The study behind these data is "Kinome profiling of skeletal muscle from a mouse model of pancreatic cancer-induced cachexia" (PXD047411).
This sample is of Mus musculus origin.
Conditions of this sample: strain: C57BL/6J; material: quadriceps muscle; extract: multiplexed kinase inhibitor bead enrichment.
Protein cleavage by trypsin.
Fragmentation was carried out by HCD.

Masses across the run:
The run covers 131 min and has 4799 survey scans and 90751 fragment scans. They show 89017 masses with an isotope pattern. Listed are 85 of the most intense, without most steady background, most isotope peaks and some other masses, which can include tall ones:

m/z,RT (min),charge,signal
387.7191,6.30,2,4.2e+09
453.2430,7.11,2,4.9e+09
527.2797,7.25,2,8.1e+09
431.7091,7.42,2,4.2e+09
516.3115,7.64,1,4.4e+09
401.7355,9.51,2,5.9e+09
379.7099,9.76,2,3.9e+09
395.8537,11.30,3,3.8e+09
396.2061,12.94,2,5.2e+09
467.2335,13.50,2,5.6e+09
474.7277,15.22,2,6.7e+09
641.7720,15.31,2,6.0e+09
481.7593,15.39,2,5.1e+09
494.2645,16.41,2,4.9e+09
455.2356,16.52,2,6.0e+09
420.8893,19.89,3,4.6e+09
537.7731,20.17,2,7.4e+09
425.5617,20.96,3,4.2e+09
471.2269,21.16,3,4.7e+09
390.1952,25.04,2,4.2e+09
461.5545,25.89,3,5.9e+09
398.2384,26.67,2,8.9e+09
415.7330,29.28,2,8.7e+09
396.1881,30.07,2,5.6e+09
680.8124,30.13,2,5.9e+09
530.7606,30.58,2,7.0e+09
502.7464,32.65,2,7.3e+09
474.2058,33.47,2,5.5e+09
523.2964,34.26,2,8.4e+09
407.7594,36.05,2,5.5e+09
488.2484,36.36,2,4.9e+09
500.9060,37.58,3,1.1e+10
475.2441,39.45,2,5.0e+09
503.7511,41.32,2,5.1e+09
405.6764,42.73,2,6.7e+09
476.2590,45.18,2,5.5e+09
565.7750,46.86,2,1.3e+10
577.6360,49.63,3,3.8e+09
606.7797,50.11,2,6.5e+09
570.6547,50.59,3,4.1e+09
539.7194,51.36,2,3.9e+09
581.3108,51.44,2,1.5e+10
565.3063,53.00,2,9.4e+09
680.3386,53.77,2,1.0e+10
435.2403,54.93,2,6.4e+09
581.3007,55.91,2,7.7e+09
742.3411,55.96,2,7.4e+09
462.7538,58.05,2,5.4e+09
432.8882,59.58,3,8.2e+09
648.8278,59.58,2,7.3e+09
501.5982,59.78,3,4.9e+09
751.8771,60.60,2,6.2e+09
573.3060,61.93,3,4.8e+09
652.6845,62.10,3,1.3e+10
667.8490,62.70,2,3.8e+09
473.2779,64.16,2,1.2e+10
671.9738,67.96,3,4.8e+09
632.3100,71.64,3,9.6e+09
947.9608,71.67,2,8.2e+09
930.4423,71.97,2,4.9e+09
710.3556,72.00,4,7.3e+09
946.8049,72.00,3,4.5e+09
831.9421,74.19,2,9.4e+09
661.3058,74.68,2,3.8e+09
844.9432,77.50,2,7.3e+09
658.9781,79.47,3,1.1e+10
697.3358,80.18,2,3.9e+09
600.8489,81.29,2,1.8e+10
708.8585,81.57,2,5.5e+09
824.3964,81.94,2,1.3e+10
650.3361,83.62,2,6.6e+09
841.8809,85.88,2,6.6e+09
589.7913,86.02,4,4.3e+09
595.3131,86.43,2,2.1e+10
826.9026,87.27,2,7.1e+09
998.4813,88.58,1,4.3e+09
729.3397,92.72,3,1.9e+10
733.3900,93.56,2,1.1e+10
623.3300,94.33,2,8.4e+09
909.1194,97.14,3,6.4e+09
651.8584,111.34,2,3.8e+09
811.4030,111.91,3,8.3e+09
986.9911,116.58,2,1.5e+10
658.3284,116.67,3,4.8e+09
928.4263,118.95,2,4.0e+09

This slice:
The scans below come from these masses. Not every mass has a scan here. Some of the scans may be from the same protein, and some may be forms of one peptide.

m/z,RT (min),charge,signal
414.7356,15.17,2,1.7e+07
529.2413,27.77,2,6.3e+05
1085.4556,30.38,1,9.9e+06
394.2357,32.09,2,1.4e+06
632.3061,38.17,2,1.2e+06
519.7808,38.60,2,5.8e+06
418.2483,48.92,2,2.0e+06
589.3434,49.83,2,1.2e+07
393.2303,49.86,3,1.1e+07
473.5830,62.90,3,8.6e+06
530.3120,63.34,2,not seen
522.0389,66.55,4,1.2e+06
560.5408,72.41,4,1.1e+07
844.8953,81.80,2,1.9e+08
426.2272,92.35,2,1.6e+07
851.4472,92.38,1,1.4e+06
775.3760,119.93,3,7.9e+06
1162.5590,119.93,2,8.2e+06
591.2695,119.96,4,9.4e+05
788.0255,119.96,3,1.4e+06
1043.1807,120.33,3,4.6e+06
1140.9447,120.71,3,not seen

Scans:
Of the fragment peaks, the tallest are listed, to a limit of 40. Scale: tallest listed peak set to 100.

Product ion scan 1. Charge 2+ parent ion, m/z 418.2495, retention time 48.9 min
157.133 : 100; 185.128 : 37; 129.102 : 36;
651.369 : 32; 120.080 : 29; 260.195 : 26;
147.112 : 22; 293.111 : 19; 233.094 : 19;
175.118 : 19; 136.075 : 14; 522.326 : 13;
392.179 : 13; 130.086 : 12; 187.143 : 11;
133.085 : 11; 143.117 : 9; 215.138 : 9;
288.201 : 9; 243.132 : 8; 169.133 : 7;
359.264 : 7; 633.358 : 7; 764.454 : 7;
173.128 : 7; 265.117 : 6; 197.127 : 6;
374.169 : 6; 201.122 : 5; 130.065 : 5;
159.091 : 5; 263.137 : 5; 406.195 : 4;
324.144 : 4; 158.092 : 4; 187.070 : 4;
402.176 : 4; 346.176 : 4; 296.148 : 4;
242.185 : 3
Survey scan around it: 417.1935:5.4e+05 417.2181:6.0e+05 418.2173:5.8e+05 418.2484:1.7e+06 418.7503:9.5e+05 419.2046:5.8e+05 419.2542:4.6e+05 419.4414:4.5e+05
Interpreted peaks: {"y1 +K": 147.112, "y2 +L": 260.195, "y3 +V": 359.264, "y4 +Y": 522.326, "y5 +E": 651.369, "y6 +L": 764.454, "b2 +AL": 185.128, "y1-H2O": 129.102, "y1-NH3": 130.086, "y2-H2O": 242.185, "y5-H2O": 633.358, "a2": 157.133, "LE-CO internal": 215.138, "LE internal": 243.132, "YV internal": 263.137, "EY-CO internal": 265.117, "EY internal": 293.111, "EYV-H2O internal": 374.169, "EYV internal": 392.179, "LEY internal": 406.195, "imm(Y)": 136.075}
Sequences that fit: {"ALEYVLK": "confident"}
Source protein: Collagen alpha-3(VI) chain (Col6a3, E9PWQ3)

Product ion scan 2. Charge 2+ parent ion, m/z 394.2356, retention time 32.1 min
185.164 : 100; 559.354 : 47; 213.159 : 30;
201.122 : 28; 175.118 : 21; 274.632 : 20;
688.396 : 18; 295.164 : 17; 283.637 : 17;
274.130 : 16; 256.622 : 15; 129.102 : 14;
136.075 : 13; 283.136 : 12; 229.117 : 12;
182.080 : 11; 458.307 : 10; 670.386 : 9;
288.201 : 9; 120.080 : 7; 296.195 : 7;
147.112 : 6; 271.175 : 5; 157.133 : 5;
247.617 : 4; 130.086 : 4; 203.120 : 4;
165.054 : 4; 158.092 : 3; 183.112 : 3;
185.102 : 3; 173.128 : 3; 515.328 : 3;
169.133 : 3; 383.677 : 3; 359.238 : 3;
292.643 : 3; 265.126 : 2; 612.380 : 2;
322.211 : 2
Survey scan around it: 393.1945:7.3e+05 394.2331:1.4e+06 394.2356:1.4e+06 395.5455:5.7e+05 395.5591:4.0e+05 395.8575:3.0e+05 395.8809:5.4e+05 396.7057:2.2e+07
Interpreted peaks: {"y1 +R": 175.118, "y2 +L": 288.201, "y4 +GI": 458.307, "y5 +T": 559.354, "y6 +E": 688.396, "b2 +VE": 229.117, "y1-NH3": 158.092, "y2-NH3": 271.175, "y6-H2O": 670.386, "a2": 201.122}
Sequences that fit: {"VETGILR": "confident"}
Source protein: Elongation factor 1-alpha 2 (Eef1a2, P62631)

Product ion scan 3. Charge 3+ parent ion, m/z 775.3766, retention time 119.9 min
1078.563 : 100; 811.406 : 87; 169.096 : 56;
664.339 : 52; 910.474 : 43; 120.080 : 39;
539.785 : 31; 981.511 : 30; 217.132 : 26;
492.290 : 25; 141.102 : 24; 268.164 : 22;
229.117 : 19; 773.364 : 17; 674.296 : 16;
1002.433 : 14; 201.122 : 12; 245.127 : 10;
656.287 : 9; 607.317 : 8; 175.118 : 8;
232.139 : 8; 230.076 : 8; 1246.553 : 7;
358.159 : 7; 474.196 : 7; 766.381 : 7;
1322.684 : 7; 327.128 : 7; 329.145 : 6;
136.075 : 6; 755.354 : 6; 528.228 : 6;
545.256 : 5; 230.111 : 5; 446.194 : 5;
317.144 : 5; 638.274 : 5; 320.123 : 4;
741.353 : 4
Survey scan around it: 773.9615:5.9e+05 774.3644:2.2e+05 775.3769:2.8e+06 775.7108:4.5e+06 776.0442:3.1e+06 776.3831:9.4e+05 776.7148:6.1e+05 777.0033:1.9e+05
Interpreted peaks: {"y1 +R": 175.118, "y2 +G": 232.139, "y4 +FL": 492.290, "y5 +D": 607.317, "y6 +G": 664.339, "y7 +F": 811.406, "y8 +V": 910.474, "y9 +A": 981.511, "y10 +P": 1078.563, "y10²⁺": 539.785, "y12 +PF": 1322.684, "b2 +VE": 229.117, "b3 +E": 358.159, "b6 +STQ": 674.296, "b7 +V": 773.364, "b10 +GGD": 1002.433, "b12 +PF": 1246.553, "b5-H2O": 528.228, "b6-H2O": 656.287, "b7-H2O": 755.354, "a2": 201.122, "PA-CO internal": 141.102, "PA internal": 169.096, "PF-CO internal": 217.132, "GGD internal": 230.076, "TQ internal": 230.111, "PF internal": 245.127, "PAV internal": 268.164, "STQ internal": 317.144, "FGD internal": 320.123, "GGDP internal": 327.128, "VGGD internal": 329.145, "imm(F)": 120.080}
Sequences that fit: {"VEESTQVGGDPFPAVFGDFLGR": "confident"}
Source protein: Filamin-C (Flnc, Q8VHX6)

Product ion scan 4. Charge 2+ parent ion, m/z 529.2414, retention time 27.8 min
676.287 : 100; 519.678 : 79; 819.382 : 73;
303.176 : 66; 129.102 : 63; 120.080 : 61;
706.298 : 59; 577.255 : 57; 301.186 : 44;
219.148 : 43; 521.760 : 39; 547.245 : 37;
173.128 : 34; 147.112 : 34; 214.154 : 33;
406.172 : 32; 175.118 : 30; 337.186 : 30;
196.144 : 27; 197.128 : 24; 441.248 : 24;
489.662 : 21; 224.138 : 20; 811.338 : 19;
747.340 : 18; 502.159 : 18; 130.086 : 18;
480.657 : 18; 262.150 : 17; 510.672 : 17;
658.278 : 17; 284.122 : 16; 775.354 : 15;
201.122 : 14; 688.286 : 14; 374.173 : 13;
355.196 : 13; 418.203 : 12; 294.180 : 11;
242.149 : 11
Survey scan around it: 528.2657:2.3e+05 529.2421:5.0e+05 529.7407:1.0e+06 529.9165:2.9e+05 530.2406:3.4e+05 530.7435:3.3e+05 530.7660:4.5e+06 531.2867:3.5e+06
Interpreted peaks: none made
Sequences that fit: unknown

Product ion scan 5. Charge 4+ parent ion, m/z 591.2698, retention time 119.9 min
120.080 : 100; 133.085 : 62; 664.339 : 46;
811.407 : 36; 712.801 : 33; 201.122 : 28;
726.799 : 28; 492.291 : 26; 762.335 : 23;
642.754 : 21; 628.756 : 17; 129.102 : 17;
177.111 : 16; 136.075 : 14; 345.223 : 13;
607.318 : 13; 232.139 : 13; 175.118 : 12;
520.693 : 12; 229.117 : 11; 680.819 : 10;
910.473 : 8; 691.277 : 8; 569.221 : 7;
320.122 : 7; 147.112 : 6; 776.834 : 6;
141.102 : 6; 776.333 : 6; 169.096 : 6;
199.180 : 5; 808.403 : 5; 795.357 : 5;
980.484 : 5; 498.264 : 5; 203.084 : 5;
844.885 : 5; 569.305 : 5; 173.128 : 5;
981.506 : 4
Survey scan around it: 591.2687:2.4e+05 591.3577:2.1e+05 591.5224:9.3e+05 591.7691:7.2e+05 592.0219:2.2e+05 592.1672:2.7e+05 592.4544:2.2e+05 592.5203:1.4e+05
Compared with scan 3, the neutral mass is about 37.94 Da heavier. The peaks in common include scan 3's y1, y2, y4, y5, y6, y7, y8 and y9.
Interpreted peaks: {"y1 +R": 175.118, "y2 +G": 232.139, "y3 +L": 345.223, "y4 +F": 492.291, "y5 +D": 607.318, "y6 +G": 664.339, "y7 +F": 811.407, "y8 +V": 910.473, "y9 +A": 981.506, "y15²⁺": 795.357, "y16²⁺ +V": 844.885, "b2 +VE": 229.117, "a2": 201.122, "PA-CO internal": 141.102, "PA internal": 169.096, "FGD internal": 320.122, "imm(F)": 120.080}
Sequences that fit: {"VEESTQVGGDPFPAVFGDFLGR with a calcium ion in place of two protons (+37.947 Da) (unlocalised)": "fairly confident"}
Source protein: Filamin-C (Flnc, Q8VHX6)

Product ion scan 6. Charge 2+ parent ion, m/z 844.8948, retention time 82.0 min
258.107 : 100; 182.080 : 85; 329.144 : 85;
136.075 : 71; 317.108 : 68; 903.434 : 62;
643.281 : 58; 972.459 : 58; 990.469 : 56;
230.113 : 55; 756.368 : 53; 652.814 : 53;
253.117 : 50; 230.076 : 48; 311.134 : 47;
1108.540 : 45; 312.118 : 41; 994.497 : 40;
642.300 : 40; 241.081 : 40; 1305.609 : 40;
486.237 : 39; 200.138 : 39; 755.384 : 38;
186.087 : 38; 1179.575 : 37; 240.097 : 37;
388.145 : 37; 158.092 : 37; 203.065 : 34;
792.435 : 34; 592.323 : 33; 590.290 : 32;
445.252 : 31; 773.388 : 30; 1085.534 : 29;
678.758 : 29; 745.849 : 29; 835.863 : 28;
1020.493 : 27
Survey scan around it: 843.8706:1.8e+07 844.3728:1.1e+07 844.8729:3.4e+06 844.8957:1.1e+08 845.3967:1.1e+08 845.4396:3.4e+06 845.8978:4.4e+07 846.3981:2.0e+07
Interpreted peaks: none made
Sequences that fit: unknown

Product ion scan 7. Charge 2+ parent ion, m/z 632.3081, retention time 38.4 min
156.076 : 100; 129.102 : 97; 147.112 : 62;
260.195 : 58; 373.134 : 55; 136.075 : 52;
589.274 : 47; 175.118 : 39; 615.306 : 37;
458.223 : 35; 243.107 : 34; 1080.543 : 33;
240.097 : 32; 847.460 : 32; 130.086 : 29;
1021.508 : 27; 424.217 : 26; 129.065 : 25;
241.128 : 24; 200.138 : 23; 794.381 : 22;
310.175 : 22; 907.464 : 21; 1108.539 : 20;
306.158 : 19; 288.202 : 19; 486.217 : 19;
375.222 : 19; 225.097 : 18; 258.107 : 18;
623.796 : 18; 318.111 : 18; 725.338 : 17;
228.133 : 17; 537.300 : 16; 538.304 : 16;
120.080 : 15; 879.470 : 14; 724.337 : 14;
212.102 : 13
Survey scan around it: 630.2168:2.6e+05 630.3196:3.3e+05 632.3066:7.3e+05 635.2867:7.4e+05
Interpreted peaks: {"y1 +H": 156.076, "y2 +S": 243.107, "b6": 794.381, "b7 +L": 907.464, "b8 +N": 1021.508, "b9 +S": 1108.539, "y2-H2O": 225.097, "b2-NH3": 241.128, "a7": 879.470, "a9": 1080.543, "precursor-NH3²⁺": 623.796, "imm(F)": 120.080, "imm(Y)": 136.075}
Sequences that fit: {"TRPEFYLNSH": "leaning"}
Source protein: Collagen alpha-3(VI) chain (Col6a3, E9PWQ3), if the peptide is right

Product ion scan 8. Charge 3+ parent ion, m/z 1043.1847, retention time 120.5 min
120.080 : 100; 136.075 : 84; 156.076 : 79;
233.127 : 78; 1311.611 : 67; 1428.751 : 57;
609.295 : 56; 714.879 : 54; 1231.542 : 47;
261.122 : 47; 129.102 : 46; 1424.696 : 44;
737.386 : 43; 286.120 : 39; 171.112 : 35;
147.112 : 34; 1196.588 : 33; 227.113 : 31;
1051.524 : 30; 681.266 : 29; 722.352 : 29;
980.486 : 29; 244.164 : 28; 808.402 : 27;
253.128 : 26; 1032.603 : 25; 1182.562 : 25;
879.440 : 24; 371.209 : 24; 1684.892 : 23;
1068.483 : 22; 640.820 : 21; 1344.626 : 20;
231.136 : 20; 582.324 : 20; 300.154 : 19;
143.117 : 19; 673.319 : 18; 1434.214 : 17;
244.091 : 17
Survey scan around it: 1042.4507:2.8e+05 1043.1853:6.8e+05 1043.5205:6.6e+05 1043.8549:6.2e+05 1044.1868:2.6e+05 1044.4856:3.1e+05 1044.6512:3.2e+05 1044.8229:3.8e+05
Interpreted peaks: {"y1 +H": 156.076, "y2 +A": 227.113, "y6": 609.295, "y7 +K": 737.386, "y12": 1196.588, "y13 +D": 1311.611, "y14 +I": 1424.696, "y28²⁺": 1434.214, "b2 +YP": 261.122, "b12": 1231.542, "b13 +I": 1344.626, "a2": 233.127, "AV-CO internal": 143.117, "AV internal": 171.112, "ADI internal": 300.154, "imm(F)": 120.080, "imm(Y)": 136.075}
Sequences that fit: {"YPPSVVESDAADIVFLIDSSDAVKPDGIAH": "fairly confident"}
Source protein: Collagen alpha-3(VI) chain (Col6a3, E9PWQ3)

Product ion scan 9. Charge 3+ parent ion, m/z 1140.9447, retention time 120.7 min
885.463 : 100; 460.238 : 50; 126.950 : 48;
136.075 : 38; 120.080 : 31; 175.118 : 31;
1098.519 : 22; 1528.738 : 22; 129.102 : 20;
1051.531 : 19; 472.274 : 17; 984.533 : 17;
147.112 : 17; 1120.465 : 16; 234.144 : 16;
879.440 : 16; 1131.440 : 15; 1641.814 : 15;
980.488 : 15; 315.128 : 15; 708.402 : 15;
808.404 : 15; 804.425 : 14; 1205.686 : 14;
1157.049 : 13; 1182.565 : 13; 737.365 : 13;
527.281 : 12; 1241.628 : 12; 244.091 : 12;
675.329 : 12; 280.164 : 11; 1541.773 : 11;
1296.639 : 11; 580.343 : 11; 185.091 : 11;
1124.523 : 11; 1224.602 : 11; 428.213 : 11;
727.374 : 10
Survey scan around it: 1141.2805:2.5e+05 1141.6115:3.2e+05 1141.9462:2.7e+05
Interpreted peaks: {"y1 +K": 147.112, "y2 +S": 234.144, "y4 +PE": 460.238, "y6 +SQ": 675.329, "y8 +PL": 885.463, "y9 +V": 984.533, "y11 +QE": 1241.628, "y15": 1541.773, "b11": 1205.686, "y1-H2O": 129.102, "y11-NH3": 1224.602, "y20-NH3²⁺": 1051.531, "b3-H2O": 280.164, "PS internal": 185.091, "PQQLI internal": 580.343, "PQQLIQ internal": 708.402, "imm(Y)": 136.075}
Sequences that fit: {"SLPSLPQQLIQPLTTYVSGGVQEVPLSQPESK": "fairly confident"}
Source protein: Collagen alpha-3(VI) chain (Col6a3, E9PWQ3)

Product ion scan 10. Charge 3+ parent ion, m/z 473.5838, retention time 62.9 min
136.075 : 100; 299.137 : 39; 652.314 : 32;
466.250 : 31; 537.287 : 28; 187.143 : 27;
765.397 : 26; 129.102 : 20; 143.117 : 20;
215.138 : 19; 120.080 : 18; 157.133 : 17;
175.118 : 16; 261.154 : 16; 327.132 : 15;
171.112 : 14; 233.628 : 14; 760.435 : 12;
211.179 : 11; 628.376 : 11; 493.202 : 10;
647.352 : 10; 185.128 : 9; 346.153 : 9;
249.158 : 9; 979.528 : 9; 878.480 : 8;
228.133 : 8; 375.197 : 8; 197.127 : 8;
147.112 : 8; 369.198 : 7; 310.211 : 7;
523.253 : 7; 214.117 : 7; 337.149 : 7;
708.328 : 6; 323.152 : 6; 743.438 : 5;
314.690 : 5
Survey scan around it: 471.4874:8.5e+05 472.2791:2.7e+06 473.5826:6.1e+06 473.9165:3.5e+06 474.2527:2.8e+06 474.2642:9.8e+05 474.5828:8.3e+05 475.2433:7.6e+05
Interpreted peaks: {"y1 +R": 175.118, "y3 +GH": 369.198, "y4 +P": 466.250, "y4²⁺": 233.628, "y5 +A": 537.287, "y6 +D": 652.314, "y7 +I": 765.397, "y8 +I": 878.480, "y9 +T": 979.528, "b2 +YY": 327.132, "b4-H2O": 523.253, "a2": 299.137, "IT-CO internal": 187.143, "IT-H2O internal": 197.127, "IT internal": 215.138, "imm(Y)": 136.075}
Sequences that fit: {"YYITIIDAPGHR": "confident"}
Source protein: Elongation factor 1-alpha 2 (Eef1a2, P62631)

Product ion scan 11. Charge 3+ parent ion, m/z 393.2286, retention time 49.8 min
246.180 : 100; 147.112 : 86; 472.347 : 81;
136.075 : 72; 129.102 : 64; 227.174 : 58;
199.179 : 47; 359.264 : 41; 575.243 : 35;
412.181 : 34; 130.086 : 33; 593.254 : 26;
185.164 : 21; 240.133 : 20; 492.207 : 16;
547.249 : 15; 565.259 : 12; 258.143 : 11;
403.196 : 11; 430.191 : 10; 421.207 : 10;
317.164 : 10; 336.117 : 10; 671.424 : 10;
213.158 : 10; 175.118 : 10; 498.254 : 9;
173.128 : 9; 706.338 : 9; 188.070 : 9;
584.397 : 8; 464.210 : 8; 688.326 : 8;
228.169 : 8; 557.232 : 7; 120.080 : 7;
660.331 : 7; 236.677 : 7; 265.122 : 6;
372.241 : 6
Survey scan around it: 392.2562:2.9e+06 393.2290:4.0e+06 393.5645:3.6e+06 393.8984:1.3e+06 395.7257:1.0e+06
Interpreted peaks: {"y1 +K": 147.112, "y2 +V": 246.180, "y3 +I": 359.264, "y4 +L": 472.347, "y4²⁺": 236.677, "b2 +EK": 258.143, "b4 +GD": 430.191, "b5 +Y": 593.254, "b6 +I": 706.338, "y1-H2O": 129.102, "y1-NH3": 130.086, "y2-H2O": 228.169, "b2-H2O": 240.133, "b4-H2O": 412.181, "b5-H2O": 575.243, "b6-H2O": 688.326, "a5": 565.259, "IV-CO internal": 185.164, "IL-CO internal": 199.179, "IV internal": 213.158, "IL internal": 227.174, "GDY internal": 336.117, "KGDY internal": 464.210, "imm(Y)": 136.075}
Sequences that fit: {"EKGDYILIVK": "confident"}
Source protein: Filamin-C (Flnc, Q8VHX6)

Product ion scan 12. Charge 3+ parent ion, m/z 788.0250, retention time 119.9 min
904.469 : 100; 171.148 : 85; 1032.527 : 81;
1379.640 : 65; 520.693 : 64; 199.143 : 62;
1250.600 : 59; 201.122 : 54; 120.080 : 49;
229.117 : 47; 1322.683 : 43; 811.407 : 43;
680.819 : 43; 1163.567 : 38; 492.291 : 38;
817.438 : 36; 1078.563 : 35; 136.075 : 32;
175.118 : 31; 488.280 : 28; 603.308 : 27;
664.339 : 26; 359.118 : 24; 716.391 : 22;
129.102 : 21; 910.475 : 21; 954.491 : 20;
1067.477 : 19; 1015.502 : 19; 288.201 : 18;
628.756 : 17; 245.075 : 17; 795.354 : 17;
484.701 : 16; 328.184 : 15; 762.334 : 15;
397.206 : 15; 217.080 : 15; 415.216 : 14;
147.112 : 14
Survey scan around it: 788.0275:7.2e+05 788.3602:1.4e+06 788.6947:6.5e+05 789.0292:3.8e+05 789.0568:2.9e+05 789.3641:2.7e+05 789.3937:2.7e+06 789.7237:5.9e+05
Interpreted peaks: {"y1 +R": 175.118, "y4 +FLG": 492.291, "y6 +GD": 664.339, "y7 +F": 811.407, "y8 +V": 910.475, "y10 +PA": 1078.563, "y12 +PF": 1322.683, "y15²⁺ +GGD[+37.9469]": 795.354, "y20²⁺": 1067.477, "b2 +VE": 229.117, "a2": 201.122, "imm(F)": 120.080}
Sequences that fit: {"VEESTQVGGDPFPAVFGDFLGR, carrying a calcium ion in place of two protons (+37.947 Da) at an undetermined site": "tentative"}
Source protein: Filamin-C (Flnc, Q8VHX6), if the peptide is right

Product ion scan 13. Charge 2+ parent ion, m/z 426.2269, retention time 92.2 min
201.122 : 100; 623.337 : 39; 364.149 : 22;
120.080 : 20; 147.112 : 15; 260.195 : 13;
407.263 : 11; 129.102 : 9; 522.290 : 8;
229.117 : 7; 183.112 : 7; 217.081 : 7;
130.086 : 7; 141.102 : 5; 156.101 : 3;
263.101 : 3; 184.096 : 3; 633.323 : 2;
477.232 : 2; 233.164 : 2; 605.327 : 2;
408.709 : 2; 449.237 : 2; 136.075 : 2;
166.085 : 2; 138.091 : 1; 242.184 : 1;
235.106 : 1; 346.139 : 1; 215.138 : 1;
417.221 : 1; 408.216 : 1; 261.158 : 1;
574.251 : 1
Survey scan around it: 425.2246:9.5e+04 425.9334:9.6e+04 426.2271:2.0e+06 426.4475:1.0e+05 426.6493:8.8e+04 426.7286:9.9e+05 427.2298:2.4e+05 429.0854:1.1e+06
Interpreted peaks: {"y1 +K": 147.112, "y2 +L": 260.195, "y3 +F": 407.263, "y4 +D": 522.290, "y5 +T": 623.337, "b2 +DL": 229.117, "y1-H2O": 129.102, "y1-NH3": 130.086, "y2-H2O": 242.184, "y5-H2O": 605.327, "b5-H2O": 574.251, "a2": 201.122, "precursor-H2O²⁺": 417.221, "LT internal": 215.138, "TD internal": 217.081, "FL-CO internal": 233.164, "DF-CO internal": 235.106, "FL internal": 261.158, "DF internal": 263.101, "TDF-H2O internal": 346.139, "TDF internal": 364.149, "LTDF internal": 477.232, "imm(F)": 120.080}
Sequences that fit: {"DLTDFLK": "fairly confident"}
Source protein: Collagen alpha-3(VI) chain (Col6a3, E9PWQ3)

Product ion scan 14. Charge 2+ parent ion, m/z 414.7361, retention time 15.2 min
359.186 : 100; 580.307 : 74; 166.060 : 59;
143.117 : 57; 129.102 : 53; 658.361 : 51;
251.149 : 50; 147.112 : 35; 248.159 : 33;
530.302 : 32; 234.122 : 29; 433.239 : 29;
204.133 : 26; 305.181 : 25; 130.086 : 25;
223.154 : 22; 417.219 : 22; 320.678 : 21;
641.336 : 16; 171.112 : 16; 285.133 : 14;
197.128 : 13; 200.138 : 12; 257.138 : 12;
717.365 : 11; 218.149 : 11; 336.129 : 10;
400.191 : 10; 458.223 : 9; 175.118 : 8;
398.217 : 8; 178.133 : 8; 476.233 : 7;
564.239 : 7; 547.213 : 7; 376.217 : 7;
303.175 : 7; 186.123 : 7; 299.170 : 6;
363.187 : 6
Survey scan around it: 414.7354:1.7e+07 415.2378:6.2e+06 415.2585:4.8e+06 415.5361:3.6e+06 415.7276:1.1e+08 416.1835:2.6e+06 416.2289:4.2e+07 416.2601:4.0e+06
Interpreted peaks: {"y1 +R": 175.118, "y3 +GA": 303.175, "y4 +N": 417.219, "y5 +L": 530.302, "y6 +Q": 658.361, "b2 +AV": 171.112, "b3 +Q": 299.170, "y4-NH3": 400.191, "y5-NH3²⁺": 257.138, "y6-NH3": 641.336, "a2": 143.117}
Sequences that fit: {"AVQLNGAR": "confident"}
Source protein: Filamin-C (Flnc, Q8VHX6)

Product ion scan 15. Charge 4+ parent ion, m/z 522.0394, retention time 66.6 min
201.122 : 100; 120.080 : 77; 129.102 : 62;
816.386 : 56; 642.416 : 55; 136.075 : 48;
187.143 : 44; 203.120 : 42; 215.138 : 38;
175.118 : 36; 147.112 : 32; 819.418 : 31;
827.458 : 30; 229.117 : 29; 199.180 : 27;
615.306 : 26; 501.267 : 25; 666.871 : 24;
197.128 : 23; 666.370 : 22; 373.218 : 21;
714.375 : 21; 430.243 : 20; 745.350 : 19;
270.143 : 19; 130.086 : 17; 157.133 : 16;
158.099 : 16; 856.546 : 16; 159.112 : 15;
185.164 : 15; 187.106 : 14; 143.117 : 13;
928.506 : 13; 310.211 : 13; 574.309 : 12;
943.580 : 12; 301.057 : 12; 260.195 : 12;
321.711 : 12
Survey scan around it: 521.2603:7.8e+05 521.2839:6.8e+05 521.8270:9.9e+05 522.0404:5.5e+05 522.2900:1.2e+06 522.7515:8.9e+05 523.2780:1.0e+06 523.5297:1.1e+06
Interpreted peaks: none made
Sequences that fit: none found

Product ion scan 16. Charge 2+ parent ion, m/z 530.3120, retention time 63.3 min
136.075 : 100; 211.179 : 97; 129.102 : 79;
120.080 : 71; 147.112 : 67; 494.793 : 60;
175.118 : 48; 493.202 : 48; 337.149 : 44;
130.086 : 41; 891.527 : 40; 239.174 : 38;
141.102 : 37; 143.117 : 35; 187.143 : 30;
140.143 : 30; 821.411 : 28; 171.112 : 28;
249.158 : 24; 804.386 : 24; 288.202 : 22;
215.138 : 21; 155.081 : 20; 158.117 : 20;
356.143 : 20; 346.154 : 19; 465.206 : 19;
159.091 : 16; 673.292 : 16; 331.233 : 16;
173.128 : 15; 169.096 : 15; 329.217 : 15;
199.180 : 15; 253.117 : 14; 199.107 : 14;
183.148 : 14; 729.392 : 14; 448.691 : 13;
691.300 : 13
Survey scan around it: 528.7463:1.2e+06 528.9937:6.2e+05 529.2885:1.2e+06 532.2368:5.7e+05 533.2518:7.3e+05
Interpreted peaks: {"y1 +K": 147.112, "y3 +AI": 331.233, "y8": 891.527, "y9²⁺ +P": 494.793, "b2 +AP": 169.096, "b7": 729.392, "y1-H2O": 129.102, "y1-NH3": 130.086, "a2": 141.102, "imm(Y)": 136.075}
Sequences that fit: {"APGNYLIAIK": "leaning"}
Source protein: Filamin-C (Flnc, Q8VHX6), if the peptide is right

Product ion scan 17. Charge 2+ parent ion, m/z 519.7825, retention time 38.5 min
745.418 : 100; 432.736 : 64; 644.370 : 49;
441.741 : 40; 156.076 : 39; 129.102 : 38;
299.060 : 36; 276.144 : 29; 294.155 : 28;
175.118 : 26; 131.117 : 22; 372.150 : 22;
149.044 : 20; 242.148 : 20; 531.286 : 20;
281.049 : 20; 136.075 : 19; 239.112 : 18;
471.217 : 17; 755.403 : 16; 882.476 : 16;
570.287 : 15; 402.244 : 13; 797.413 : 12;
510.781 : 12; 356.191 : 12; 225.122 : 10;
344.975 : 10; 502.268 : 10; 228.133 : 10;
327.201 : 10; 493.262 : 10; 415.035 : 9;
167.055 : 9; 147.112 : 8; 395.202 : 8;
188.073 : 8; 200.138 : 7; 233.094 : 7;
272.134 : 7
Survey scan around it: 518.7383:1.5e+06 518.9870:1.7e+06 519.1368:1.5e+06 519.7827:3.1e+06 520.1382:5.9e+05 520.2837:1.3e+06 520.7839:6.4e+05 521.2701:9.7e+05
Interpreted peaks: {"y1 +R": 175.118, "y3 +NI": 402.244, "y5 +EI": 644.370, "b4": 395.202, "precursor-H2O²⁺": 510.781}
Sequences that fit: {"ISHGEINIR": "tentative", "LSHGEINIR": "tentative"}
The sequence fits with Ile and with Leu.
Source protein: ER membrane associated RNA degradation (Ermard, E9Q048)

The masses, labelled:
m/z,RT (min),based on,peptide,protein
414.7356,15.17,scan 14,AVQLNGAR,Flnc
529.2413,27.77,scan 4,unassigned,-
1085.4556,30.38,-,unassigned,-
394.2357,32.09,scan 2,VETGILR,Eef1a2
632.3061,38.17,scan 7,TRPEFYLNSH (uncertain),"Col6a3, if the peptide is right"
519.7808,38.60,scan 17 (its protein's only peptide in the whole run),ISHGEINIR (I or L uncertain),Ermard (rests on one peptide)
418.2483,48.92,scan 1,ALEYVLK,Col6a3
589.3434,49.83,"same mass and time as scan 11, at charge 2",EKGDYILIVK,Flnc
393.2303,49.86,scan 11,EKGDYILIVK,Flnc
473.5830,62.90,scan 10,YYITIIDAPGHR,Eef1a2
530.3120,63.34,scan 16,APGNYLIAIK (uncertain),"Flnc, if the peptide is right"
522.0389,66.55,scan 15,unassigned,-
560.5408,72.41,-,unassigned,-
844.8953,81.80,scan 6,unassigned,-
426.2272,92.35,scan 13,DLTDFLK,Col6a3
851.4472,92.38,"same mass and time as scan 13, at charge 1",DLTDFLK,Col6a3
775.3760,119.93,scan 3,VEESTQVGGDPFPAVFGDFLGR,Flnc
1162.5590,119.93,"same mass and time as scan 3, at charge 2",VEESTQVGGDPFPAVFGDFLGR,Flnc
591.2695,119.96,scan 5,VEESTQVGGDPFPAVFGDFLGR with a calcium ion in place of two protons (+37.947 Da); the site is not settled,Flnc
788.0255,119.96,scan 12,"VEESTQVGGDPFPAVFGDFLGR and a calcium ion in place of two protons (+37.947 Da), position not fixed by the fragments (only a guess)","Flnc, if the peptide is right"
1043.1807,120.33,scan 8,YPPSVVESDAADIVFLIDSSDAVKPDGIAH,Col6a3
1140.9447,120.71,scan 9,SLPSLPQQLIQPLTTYVSGGVQEVPLSQPESK,Col6a3

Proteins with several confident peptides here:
- Scans 1, 8, 9 and 13: 4 peptides of Collagen alpha-3(VI) chain (Col6a3, E9PWQ3). These scans cover residues 803-834, 1312-1318, 1422-1451 and 2570-2576 of its 3284 residues. Scan 7 may belong here too.
- Scans 2 and 10: 2 peptides of Elongation factor 1-alpha 2 (Eef1a2, P62631). These scans cover residues 85-96 and 267-273 of its 463 residues.
- Scans 3, 5, 11 and 14: 3 peptides of Filamin-C (Flnc, Q8VHX6). These scans cover residues 2208-2229, 2431-2438 and 2701-2710 of its 2726 residues. Scans 12 and 16 may belong here too.